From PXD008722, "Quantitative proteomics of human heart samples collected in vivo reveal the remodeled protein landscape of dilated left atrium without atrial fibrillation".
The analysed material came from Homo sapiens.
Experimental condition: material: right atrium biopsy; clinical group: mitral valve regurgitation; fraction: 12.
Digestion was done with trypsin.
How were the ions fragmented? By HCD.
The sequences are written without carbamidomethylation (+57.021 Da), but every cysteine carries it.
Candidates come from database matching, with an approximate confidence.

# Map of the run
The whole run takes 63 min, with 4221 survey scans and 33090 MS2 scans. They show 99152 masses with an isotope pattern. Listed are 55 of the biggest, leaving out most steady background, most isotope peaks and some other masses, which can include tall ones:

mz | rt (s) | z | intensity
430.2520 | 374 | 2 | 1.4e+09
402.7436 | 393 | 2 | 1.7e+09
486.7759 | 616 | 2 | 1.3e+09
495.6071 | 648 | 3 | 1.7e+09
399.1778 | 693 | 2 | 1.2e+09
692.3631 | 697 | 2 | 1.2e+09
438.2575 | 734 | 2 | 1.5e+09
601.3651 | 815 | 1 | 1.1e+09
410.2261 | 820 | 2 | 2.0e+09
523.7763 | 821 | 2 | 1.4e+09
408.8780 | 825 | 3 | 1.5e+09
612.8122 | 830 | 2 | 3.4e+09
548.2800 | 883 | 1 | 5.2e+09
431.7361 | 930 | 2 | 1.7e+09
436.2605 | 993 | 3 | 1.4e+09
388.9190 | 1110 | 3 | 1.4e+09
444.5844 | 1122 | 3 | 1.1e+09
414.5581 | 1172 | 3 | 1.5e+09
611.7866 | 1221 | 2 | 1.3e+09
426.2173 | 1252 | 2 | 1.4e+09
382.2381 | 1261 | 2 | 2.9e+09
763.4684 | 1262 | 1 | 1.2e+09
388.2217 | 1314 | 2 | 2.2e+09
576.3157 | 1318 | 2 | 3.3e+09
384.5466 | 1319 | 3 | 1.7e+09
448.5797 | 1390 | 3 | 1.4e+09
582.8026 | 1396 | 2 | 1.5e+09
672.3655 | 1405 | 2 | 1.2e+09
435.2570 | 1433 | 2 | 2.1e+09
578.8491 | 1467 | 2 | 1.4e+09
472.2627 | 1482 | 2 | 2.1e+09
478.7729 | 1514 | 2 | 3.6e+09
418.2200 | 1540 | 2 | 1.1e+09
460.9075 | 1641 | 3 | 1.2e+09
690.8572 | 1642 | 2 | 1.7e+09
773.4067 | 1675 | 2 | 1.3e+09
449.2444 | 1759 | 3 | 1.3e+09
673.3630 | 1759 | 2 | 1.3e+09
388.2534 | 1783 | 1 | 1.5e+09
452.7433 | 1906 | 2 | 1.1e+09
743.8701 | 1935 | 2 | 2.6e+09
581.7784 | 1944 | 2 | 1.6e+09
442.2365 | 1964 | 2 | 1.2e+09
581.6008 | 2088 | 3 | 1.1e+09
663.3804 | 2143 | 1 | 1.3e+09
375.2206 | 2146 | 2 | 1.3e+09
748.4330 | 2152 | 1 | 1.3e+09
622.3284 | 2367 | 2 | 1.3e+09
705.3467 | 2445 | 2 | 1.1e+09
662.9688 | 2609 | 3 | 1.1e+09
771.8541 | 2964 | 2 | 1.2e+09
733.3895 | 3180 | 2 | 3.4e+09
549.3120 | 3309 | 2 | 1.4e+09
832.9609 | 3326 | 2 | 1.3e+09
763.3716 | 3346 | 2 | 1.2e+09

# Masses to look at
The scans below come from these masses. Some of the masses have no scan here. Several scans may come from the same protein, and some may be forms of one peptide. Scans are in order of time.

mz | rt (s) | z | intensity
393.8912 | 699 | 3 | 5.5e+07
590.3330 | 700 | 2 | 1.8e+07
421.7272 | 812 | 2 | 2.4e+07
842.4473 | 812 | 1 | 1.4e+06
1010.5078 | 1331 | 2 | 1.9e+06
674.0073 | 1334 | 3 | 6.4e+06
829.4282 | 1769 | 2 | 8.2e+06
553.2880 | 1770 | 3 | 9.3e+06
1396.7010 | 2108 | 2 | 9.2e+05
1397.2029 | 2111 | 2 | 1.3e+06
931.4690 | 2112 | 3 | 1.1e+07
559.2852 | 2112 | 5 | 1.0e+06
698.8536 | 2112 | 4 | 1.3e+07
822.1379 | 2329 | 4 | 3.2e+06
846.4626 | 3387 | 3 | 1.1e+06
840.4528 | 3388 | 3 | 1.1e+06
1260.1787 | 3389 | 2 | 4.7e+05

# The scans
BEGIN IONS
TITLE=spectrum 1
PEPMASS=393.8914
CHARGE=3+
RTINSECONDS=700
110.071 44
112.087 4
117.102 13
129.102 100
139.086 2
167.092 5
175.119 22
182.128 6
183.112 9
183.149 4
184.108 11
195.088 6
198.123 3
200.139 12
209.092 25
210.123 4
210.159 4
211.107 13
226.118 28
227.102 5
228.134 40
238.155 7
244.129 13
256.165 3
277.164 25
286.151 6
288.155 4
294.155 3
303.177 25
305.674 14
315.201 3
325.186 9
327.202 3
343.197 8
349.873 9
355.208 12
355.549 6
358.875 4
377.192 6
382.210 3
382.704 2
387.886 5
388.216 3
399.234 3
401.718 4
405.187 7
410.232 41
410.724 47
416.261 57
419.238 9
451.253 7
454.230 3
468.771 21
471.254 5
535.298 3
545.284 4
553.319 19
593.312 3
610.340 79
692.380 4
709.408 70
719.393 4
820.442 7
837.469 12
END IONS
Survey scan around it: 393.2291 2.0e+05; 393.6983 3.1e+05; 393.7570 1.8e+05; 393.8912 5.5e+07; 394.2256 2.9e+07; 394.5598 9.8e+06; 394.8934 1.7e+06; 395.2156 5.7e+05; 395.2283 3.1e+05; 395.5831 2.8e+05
Rank 1: DKVQVGHLQR
Match confidence: confident, 99%
Source protein: Xin actin-binding repeat-containing protein 1 (XIRP1, Q702N8)
Ion assignments: {"y5": 610.34, "y6": 709.41, "y3": 416.26, "y7-NH3²⁺": 410.72, "imm H": 110.07, "internal-VQ": 228.13, "b2-H2O": 226.12, "y2": 303.18, "y4²⁺": 277.16, "y1": 175.12, "y8²⁺": 468.77, "y4": 553.32, "y5²⁺": 305.67, "b2": 244.13, "y7": 837.47, "y6²⁺": 355.21, "internal-VQ-CO": 200.14, "y7²⁺": 419.24, "b3-H2O": 325.19, "b3": 343.20, "y7-NH3": 820.44, "internal-GH": 195.09, "y2-NH3": 286.15, "y9³⁺": 355.55, "precursor-H2O³⁺": 387.89, "b2-NH3": 227.10, "internal-GH-CO": 167.09, "b4": 471.25, "y6-NH3": 692.38, "imm R-NH3": 112.09, "b4-NH3": 454.23, "precursor-NH3³⁺": 388.22, "y3-NH3": 399.23, "internal-VGH": 294.16, "internal-VQV": 327.20, "a3": 315.20, "y5-NH3": 593.31, "b7²⁺": 382.70}

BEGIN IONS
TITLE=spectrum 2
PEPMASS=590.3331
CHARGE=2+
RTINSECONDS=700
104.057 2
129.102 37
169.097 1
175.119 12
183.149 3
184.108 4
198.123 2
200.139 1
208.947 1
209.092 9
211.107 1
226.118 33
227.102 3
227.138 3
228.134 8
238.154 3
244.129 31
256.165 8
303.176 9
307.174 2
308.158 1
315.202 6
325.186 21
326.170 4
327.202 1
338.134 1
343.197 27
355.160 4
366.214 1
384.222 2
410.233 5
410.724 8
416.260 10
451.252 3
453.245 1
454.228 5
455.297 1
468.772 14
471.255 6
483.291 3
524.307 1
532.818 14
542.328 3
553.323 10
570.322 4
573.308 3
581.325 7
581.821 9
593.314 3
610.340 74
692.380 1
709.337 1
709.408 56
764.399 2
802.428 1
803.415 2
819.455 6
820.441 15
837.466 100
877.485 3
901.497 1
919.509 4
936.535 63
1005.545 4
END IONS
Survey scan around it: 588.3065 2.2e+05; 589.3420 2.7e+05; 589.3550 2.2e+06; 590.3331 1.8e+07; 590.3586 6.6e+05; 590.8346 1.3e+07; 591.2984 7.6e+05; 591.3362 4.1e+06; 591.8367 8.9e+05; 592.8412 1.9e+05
The same neutral mass as scan 1, in a different charge state and at about the same time. Recurring here: scan 1's y1, y2, y3, y4, y5, y6, y7 and y8²⁺.
Rank 1: DKVQVGHLQR
Match confidence: confident, 99%
Source protein: Xin actin-binding repeat-containing protein 1 (XIRP1, Q702N8)
Ion assignments: {"y7": 837.47, "y5": 610.34, "y8": 936.54, "y6": 709.41, "b2-H2O": 226.12, "b2": 244.13, "b3": 343.20, "b3-H2O": 325.19, "y7-NH3": 820.44, "y8²⁺": 468.77, "y9²⁺": 532.82, "y1": 175.12, "y3": 416.26, "y4": 553.32, "precursor-NH3²⁺": 581.82, "y2": 303.18, "internal-VQ": 228.13, "y7-NH3²⁺": 410.72, "precursor-H2O²⁺": 581.33, "b4": 471.26, "a3": 315.20, "b4-NH3": 454.23, "b5": 570.32, "b3-NH3": 326.17, "y8-NH3": 919.51, "b9": 1005.55, "y5-NH3": 593.31, "a5": 542.33, "b8": 877.49, "b2-NH3": 227.10, "b7": 764.40, "internal-VQVG": 384.22, "b4-H2O": 453.25, "y9-NH3²⁺": 524.31, "internal-VQ-CO": 200.14, "internal-KVQV": 455.30, "internal-VQV": 327.20, "y6-NH3": 692.38}

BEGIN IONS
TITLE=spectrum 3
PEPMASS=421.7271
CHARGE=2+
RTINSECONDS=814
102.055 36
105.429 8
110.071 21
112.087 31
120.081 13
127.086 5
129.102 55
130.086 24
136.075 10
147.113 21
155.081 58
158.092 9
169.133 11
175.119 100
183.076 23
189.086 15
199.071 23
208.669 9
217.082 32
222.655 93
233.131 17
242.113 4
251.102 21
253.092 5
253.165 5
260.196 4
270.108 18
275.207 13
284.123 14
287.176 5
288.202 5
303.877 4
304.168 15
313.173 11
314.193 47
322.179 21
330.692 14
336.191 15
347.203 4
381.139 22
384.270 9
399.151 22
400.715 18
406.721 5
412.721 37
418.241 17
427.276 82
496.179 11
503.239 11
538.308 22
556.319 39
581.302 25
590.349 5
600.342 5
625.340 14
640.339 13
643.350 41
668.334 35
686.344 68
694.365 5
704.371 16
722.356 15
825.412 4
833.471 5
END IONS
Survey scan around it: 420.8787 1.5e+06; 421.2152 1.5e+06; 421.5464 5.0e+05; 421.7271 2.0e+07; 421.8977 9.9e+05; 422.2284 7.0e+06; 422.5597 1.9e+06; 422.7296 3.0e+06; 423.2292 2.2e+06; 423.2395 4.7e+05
Rank 1: [-17.0265]-QASELRR
Match confidence: fairly confident, 90%
Source protein: Xin actin-binding repeat-containing protein 1 (XIRP1, Q702N8)
Ion assignments: {"y1": 175.12, "y3-NH3": 427.28, "a2": 155.08, "y2-NH3": 314.19, "y5-NH3": 643.35, "y4-NH3": 556.32, "precursor-H2O²⁺": 412.72, "imm E": 102.06, "b6": 668.33, "internal-SE": 217.08, "imm R-NH3": 112.09, "b2": 183.08, "internal-SE-H2O": 199.07, "b4": 399.15, "b4-H2O": 381.14, "y5-NH3²⁺": 322.18, "b3": 270.11, "internal-SE-CO": 189.09, "y5²⁺": 330.69, "a6": 640.34, "y1-NH3": 158.09, "y4²⁺": 287.18, "a3": 242.11}

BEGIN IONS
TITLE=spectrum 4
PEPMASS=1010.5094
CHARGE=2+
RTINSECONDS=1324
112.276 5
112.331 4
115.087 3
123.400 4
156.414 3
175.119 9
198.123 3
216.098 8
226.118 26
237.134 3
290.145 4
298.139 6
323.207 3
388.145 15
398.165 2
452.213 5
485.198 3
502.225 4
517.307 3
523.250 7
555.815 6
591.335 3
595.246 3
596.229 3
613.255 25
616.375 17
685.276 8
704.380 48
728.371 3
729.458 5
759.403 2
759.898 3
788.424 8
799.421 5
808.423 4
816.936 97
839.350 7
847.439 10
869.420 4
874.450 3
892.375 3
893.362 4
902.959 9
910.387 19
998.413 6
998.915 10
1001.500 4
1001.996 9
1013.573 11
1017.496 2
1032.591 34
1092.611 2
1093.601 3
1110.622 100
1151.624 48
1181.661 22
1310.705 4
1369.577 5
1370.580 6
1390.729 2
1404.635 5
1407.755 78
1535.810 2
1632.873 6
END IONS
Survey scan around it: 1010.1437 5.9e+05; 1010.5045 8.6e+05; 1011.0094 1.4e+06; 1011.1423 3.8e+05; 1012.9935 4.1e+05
Rank 1: SQGDPQPEAPPKGDVQTIR
Match confidence: confident, 99%
Source protein: Xin actin-binding repeat-containing protein 1 (XIRP1, Q702N8)
Ion assignments: {"y10": 1110.62, "y15²⁺": 816.94, "y13": 1407.76, "y13²⁺": 704.38, "internal-PQ": 226.12, "b6": 613.26, "y11": 1181.66, "b9": 910.39, "y5": 616.38, "b4": 388.15, "y9": 1013.57, "y17²⁺": 902.96, "y1": 175.12, "precursor-NH3²⁺": 1002.00, "y7": 788.42, "b2": 216.10, "internal-PQPEA": 523.25, "b8": 839.35, "y15": 1632.87, "y10²⁺": 555.82, "internal-PEA": 298.14, "b14": 1404.64, "internal-PQPE": 452.21, "y12": 1310.71, "y15-NH3²⁺": 808.42, "precursor-H2O²⁺": 1001.50, "b9-NH3": 893.36, "b6-NH3": 596.23, "internal-PQ-CO": 198.12, "y11²⁺": 591.34, "internal-PPK": 323.21, "b5": 485.20, "b6-H2O": 595.25, "b9-H2O": 892.38, "y16²⁺": 874.45, "y4": 517.31, "y14-NH3²⁺": 759.90, "y10-NH3": 1093.60, "internal-QGDP": 398.17, "y13-NH3": 1390.73, "y14": 1535.81, "y14-H2O²⁺": 759.40, "y10-H2O": 1092.61}

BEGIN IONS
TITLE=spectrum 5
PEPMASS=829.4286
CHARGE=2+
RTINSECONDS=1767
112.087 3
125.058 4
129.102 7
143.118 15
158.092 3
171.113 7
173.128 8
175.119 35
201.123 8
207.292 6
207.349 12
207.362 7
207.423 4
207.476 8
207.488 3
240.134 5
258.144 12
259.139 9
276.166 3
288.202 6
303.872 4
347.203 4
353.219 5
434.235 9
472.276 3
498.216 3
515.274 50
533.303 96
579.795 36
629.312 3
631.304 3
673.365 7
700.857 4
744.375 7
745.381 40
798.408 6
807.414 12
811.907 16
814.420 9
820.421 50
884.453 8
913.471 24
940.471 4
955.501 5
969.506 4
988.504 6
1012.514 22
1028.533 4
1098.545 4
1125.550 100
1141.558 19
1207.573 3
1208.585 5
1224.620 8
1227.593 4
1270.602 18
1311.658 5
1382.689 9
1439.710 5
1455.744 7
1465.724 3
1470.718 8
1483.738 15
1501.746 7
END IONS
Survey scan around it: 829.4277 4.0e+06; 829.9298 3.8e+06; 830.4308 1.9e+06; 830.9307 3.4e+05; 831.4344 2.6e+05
Rank 1: GISLEEGARPDVSATR
Match confidence: confident, 99%
Source protein: Xin actin-binding repeat-containing protein 1 (XIRP1, Q702N8)
Ion assignments: {"b11": 1125.55, "y5": 533.30, "y10²⁺": 515.27, "precursor-H2O²⁺": 820.42, "y7": 745.38, "y11²⁺": 579.80, "y1": 175.12, "b9": 913.47, "y10-NH3": 1012.51, "y11-NH3": 1141.56, "y12-NH3": 1270.60, "a2": 143.12, "b15": 1483.74, "b3": 258.14, "y2-NH3": 259.14, "y4": 434.24, "b14": 1382.69, "b12": 1224.62, "y14-NH3": 1470.72, "internal-IS": 201.12, "internal-IS-CO": 173.13, "y8-NH3": 884.45, "b2": 171.11, "a15": 1455.74, "y14²⁺": 744.38, "b4-H2O": 353.22, "b3-H2O": 240.13, "y9-NH3": 955.50, "b13": 1311.66, "y13²⁺": 700.86, "y3": 347.20, "b15-H2O": 1465.72, "y1-NH3": 158.09, "imm R-NH3": 112.09, "y2": 276.17, "b6": 629.31, "y6-NH3": 631.30}

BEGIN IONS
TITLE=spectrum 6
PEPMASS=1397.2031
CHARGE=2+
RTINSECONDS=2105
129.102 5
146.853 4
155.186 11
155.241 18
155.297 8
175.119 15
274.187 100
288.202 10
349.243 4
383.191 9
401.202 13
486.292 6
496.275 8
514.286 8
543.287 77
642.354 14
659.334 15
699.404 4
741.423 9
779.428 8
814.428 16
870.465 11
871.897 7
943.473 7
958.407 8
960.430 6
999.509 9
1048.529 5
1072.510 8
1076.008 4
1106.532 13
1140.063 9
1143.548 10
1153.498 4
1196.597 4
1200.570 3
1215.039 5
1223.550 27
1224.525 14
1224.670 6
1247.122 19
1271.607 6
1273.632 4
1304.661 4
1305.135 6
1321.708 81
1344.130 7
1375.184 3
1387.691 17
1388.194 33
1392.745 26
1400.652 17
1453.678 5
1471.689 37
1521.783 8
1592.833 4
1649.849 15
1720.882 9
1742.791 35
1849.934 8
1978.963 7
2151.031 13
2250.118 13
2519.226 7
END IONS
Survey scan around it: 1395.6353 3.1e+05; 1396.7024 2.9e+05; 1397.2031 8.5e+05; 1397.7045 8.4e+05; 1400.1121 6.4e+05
Rank 1: ALDTLKGDEEAGAEAPPKEEVVPGDVR at M+1
Match confidence: confident, 99%
Source protein: Xin actin-binding repeat-containing protein 1 (XIRP1, Q702N8)
Ion assignments: {"y2": 274.19, "y12": 1321.71, "y5": 543.29, "b15": 1471.69, "precursor-NH3²⁺": 1388.19, "y13": 1392.75, "y24²⁺": 1247.12, "precursor-H2O²⁺": 1387.69, "b14": 1400.65, "b8": 814.43, "y16": 1649.85, "y1": 175.12, "y6": 642.35, "b4": 401.20, "b22": 2250.12, "b21": 2151.03, "y8": 870.47, "b11": 1143.55, "y17": 1720.88, "y22²⁺": 1140.06, "y9": 999.51, "y7": 741.42, "b4-H2O": 383.19, "y14": 1521.78, "b5": 514.29, "b5-H2O": 496.28, "b10": 1072.51, "y18": 1849.93, "y19": 1978.96, "b25": 2519.23, "b9": 943.47, "b13": 1271.61, "a5": 486.29, "b15-H2O": 1453.68, "y15": 1592.83, "b7": 699.40, "y23²⁺": 1196.60, "b12": 1200.57}

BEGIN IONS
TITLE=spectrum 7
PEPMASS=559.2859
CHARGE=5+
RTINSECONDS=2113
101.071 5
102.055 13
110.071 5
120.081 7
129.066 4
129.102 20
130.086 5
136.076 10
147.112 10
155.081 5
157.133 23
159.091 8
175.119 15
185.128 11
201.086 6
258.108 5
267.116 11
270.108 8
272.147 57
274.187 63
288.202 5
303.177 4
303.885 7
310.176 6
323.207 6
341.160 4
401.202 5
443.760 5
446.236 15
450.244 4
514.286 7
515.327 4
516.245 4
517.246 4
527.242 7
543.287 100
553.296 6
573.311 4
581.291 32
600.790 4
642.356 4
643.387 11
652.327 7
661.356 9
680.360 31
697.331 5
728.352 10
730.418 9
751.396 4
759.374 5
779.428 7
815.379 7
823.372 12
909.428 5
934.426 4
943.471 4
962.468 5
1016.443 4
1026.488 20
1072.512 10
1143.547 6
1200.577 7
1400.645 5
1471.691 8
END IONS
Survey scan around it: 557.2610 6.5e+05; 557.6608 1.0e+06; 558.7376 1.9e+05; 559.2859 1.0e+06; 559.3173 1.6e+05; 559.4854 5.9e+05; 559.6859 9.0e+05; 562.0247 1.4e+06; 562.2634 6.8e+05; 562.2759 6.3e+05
Rank 1: ALDTLKGDEEAGAEAPPKEEVVPGDVR
Match confidence: confident, 99%
Source protein: Xin actin-binding repeat-containing protein 1 (XIRP1, Q702N8)
Ion assignments: {"y5": 543.29, "y2": 274.19, "y5²⁺": 272.15, "internal-PPKEE": 581.29, "internal-PPKEEV": 680.36, "a2": 157.13, "b20²⁺": 1026.49, "y4": 446.24, "y1": 175.12, "imm E": 102.06, "b2": 185.13, "b10": 1072.51, "y12²⁺": 661.36, "b15": 1471.69, "internal-PGD": 270.11, "b12": 1200.58, "b5": 514.29, "b11": 1143.55, "internal-PPK": 323.21, "internal-EA": 201.09, "internal-EAG": 258.11, "b4": 401.20, "internal-PG": 155.08, "internal-AG-CO": 101.07, "b14": 1400.65, "y6": 642.36, "b12²⁺": 600.79, "internal-AG": 129.07, "b9": 943.47}

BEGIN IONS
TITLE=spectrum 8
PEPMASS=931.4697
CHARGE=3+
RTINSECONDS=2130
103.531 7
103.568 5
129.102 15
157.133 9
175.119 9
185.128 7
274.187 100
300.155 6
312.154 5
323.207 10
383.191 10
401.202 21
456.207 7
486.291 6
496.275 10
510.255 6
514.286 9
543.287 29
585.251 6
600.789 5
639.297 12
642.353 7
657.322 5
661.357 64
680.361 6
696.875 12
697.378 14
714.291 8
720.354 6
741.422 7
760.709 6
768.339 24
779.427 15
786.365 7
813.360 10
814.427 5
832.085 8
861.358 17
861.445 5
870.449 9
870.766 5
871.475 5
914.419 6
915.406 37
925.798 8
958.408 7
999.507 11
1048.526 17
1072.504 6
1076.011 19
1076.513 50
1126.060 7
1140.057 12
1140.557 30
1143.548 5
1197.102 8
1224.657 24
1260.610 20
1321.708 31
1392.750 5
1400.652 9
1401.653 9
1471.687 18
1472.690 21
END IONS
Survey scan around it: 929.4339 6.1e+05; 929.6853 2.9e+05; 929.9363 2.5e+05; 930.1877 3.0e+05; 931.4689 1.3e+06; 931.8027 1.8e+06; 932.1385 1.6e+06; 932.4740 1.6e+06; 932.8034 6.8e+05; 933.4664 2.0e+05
The same neutral mass as scan 7, in a different charge state and at about the same time. Recurring here: scan 7's b12²⁺, b14, b15, y1, y2, y5, y6 and y12²⁺.
Rank 1: ALDTLKGDEEAGAEAPPKEEVVPGDVR
Match confidence: confident, 99%
Source protein: Xin actin-binding repeat-containing protein 1 (XIRP1, Q702N8)
Ion assignments: {"y2": 274.19, "y12²⁺": 661.36, "y12": 1321.71, "y22²⁺ M+1": 1140.56, "y5": 543.29, "y11": 1224.66, "b4": 401.20, "b15 M+1": 1472.69, "b15": 1471.69, "y13²⁺ M+1": 697.38, "y13²⁺": 696.88, "y22²⁺": 1140.06, "y9": 999.51, "b4-H2O": 383.19, "b5-H2O": 496.28, "internal-PPK": 323.21, "b5": 514.29, "a2": 157.13, "b14 M+1": 1401.65, "y1": 175.12, "b14": 1400.65, "precursor-NH3³⁺": 925.80, "b2": 185.13, "y7": 741.42, "y6": 642.35, "b3": 300.16, "a5": 486.29, "internal-PPKEEV": 680.36, "b10": 1072.50, "b12²⁺": 600.79, "y13": 1392.75, "b8": 814.43, "b11": 1143.55}

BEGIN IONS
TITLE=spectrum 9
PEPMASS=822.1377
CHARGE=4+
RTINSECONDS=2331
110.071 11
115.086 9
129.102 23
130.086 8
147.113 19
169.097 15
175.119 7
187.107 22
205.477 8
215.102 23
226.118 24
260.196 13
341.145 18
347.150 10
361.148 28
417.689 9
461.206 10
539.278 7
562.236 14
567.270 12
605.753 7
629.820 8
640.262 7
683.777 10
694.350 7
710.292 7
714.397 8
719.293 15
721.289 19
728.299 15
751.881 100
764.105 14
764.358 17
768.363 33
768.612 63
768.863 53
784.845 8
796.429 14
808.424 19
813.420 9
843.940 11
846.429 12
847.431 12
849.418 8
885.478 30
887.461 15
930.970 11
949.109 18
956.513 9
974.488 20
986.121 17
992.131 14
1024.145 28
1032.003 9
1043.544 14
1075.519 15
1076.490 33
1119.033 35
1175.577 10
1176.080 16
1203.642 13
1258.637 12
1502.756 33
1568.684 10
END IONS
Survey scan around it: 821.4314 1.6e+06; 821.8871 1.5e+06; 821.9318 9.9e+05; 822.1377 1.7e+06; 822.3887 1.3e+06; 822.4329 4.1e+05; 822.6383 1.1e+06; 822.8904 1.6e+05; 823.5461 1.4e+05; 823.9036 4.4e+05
Rank 1: VDPQDGEGHLSSDSSSALPFSQSAPQRDELK at M+1
Match confidence: confident, 99%
Source protein: Xin actin-binding repeat-containing protein 1 (XIRP1, Q702N8)
Ion assignments: {"y13²⁺": 751.88, "y29⁴⁺ M+1": 768.61, "y29⁴⁺ M+2": 768.86, "y21²⁺": 1119.03, "y13": 1502.76, "y29⁴⁺": 768.36, "y7": 885.48, "y29³⁺": 1024.15, "internal-PQ": 226.12, "y1-H2O": 129.10, "b2": 215.10, "a2": 187.11, "y18²⁺": 974.49, "y14²⁺": 808.42, "y1": 147.11, "y27³⁺": 949.11, "internal-DPQ": 341.15, "y22²⁺ M+1": 1176.08, "y16²⁺": 887.46, "y20²⁺": 1075.52, "internal-AP": 169.10, "y9": 1043.54, "y2": 260.20, "y11": 1258.64, "imm H": 110.07, "y17²⁺": 930.97, "y15²⁺": 843.94, "y22²⁺": 1175.58, "y8": 956.51, "y19²⁺": 1032.00, "y11²⁺": 629.82, "y1-NH3": 130.09, "y12-H2O²⁺": 694.35}

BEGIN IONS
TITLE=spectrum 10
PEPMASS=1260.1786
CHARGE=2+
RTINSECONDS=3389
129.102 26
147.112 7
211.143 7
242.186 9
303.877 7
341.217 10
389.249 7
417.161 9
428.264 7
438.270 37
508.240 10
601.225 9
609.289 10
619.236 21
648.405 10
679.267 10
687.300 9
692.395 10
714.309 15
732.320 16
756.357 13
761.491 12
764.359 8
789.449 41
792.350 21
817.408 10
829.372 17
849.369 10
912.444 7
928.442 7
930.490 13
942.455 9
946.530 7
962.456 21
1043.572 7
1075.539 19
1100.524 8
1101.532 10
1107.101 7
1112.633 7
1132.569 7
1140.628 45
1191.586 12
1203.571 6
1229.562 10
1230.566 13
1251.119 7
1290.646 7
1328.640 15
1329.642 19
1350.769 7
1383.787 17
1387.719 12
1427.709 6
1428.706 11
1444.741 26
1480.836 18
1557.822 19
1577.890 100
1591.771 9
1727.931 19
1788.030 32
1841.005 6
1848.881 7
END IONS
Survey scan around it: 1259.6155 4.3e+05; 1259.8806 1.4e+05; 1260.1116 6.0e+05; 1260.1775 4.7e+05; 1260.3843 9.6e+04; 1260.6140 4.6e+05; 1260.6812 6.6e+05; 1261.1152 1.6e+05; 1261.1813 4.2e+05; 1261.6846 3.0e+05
Rank 1: MATAEDLPLPPPPALEDLPLPPPK
Match confidence: fairly confident, 90%
Source protein: Xin actin-binding repeat-containing protein 1 (XIRP1, Q702N8)
Ion assignments: {"y15": 1577.89, "y15²⁺": 789.45, "y4": 438.27, "y17": 1788.03, "y1-H2O": 129.10, "b6": 619.24, "y14": 1480.84, "y13": 1383.79, "b8": 829.37, "b7": 732.32, "b7-H2O": 714.31, "y7": 761.49, "y13²⁺": 692.40, "y3": 341.22, "y6": 648.41, "internal-TAED": 417.16, "b6-H2O": 601.23, "b9": 942.46, "internal-LP": 211.14, "y1": 147.11}

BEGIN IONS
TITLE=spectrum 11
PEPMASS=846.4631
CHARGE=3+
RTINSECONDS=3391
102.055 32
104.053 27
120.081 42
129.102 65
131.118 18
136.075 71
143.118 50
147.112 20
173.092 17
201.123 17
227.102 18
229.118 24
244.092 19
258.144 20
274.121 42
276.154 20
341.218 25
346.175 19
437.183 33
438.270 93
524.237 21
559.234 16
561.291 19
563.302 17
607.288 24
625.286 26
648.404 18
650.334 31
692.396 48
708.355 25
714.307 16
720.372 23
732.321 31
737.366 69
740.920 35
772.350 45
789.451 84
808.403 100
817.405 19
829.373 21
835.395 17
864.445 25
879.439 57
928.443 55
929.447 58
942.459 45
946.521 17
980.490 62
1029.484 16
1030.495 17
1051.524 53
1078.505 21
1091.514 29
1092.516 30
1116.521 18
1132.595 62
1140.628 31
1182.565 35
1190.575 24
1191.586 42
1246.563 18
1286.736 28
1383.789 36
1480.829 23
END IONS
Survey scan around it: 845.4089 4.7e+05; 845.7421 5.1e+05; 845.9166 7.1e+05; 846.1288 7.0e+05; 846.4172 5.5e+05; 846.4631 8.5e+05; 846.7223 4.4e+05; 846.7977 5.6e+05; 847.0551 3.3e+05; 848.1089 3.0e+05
Rank 1: MATAEDLPLP[+15.9949]PPPALEDLPLPPPK at M+2
Match confidence: leaning, 65%
Lower-ranked matches: MATAEDLP[+15.9949]LPPPPALEDLPLPPPK at M+2 (doubtful, 20%)
Positional isomers that this scan does not fully resolve.
Source protein: Xin actin-binding repeat-containing protein 1 (XIRP1, Q702N8)
Ion assignments (best match): {"y4": 438.27, "y1-H2O": 129.10, "y13²⁺": 692.40, "b9": 942.46, "y13": 1383.79, "y14²⁺": 740.92, "imm E": 102.06, "b7": 732.32, "y12": 1286.74, "imm M": 104.05, "y3": 341.22, "y14": 1480.83, "b8": 829.37, "y1": 147.11, "y6": 648.40, "b7-H2O": 714.31}

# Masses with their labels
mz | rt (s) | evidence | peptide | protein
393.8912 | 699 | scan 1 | DKVQVGHLQR | XIRP1
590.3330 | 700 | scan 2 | DKVQVGHLQR | XIRP1
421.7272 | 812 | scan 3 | [-17.0265]-QASELRR | XIRP1
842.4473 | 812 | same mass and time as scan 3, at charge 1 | [-17.0265]-QASELRR | XIRP1
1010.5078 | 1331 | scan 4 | SQGDPQPEAPPKGDVQTIR | XIRP1
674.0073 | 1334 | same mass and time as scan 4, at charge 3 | SQGDPQPEAPPKGDVQTIR | XIRP1
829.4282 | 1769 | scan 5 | GISLEEGARPDVSATR | XIRP1
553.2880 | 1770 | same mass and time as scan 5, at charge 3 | GISLEEGARPDVSATR | XIRP1
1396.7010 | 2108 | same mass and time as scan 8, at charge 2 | ALDTLKGDEEAGAEAPPKEEVVPGDVR | XIRP1
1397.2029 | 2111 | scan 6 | ALDTLKGDEEAGAEAPPKEEVVPGDVR at M+1 | XIRP1
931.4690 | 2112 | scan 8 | ALDTLKGDEEAGAEAPPKEEVVPGDVR | XIRP1
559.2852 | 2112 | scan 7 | ALDTLKGDEEAGAEAPPKEEVVPGDVR | XIRP1
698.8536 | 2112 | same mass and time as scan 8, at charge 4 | ALDTLKGDEEAGAEAPPKEEVVPGDVR | XIRP1
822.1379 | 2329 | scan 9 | VDPQDGEGHLSSDSSSALPFSQSAPQRDELK at M+1 | XIRP1
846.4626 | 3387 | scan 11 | MATAEDLPLP[+15.9949]PPPALEDLPLPPPK at M+2 (site uncertain) | XIRP1
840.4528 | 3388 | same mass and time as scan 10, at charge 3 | MATAEDLPLPPPPALEDLPLPPPK | XIRP1
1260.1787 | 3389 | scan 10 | MATAEDLPLPPPPALEDLPLPPPK | XIRP1

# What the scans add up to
- Scans 1, 2, 3, 4, 5, 6, 7, 8, 9, 10 and 11: 7 peptides of Xin actin-binding repeat-containing protein 1 (XIRP1, Q702N8). These scans cover residues 16-39, 50-56, 293-308, 353-379, 395-435 and 577-595 of its 1843 residues.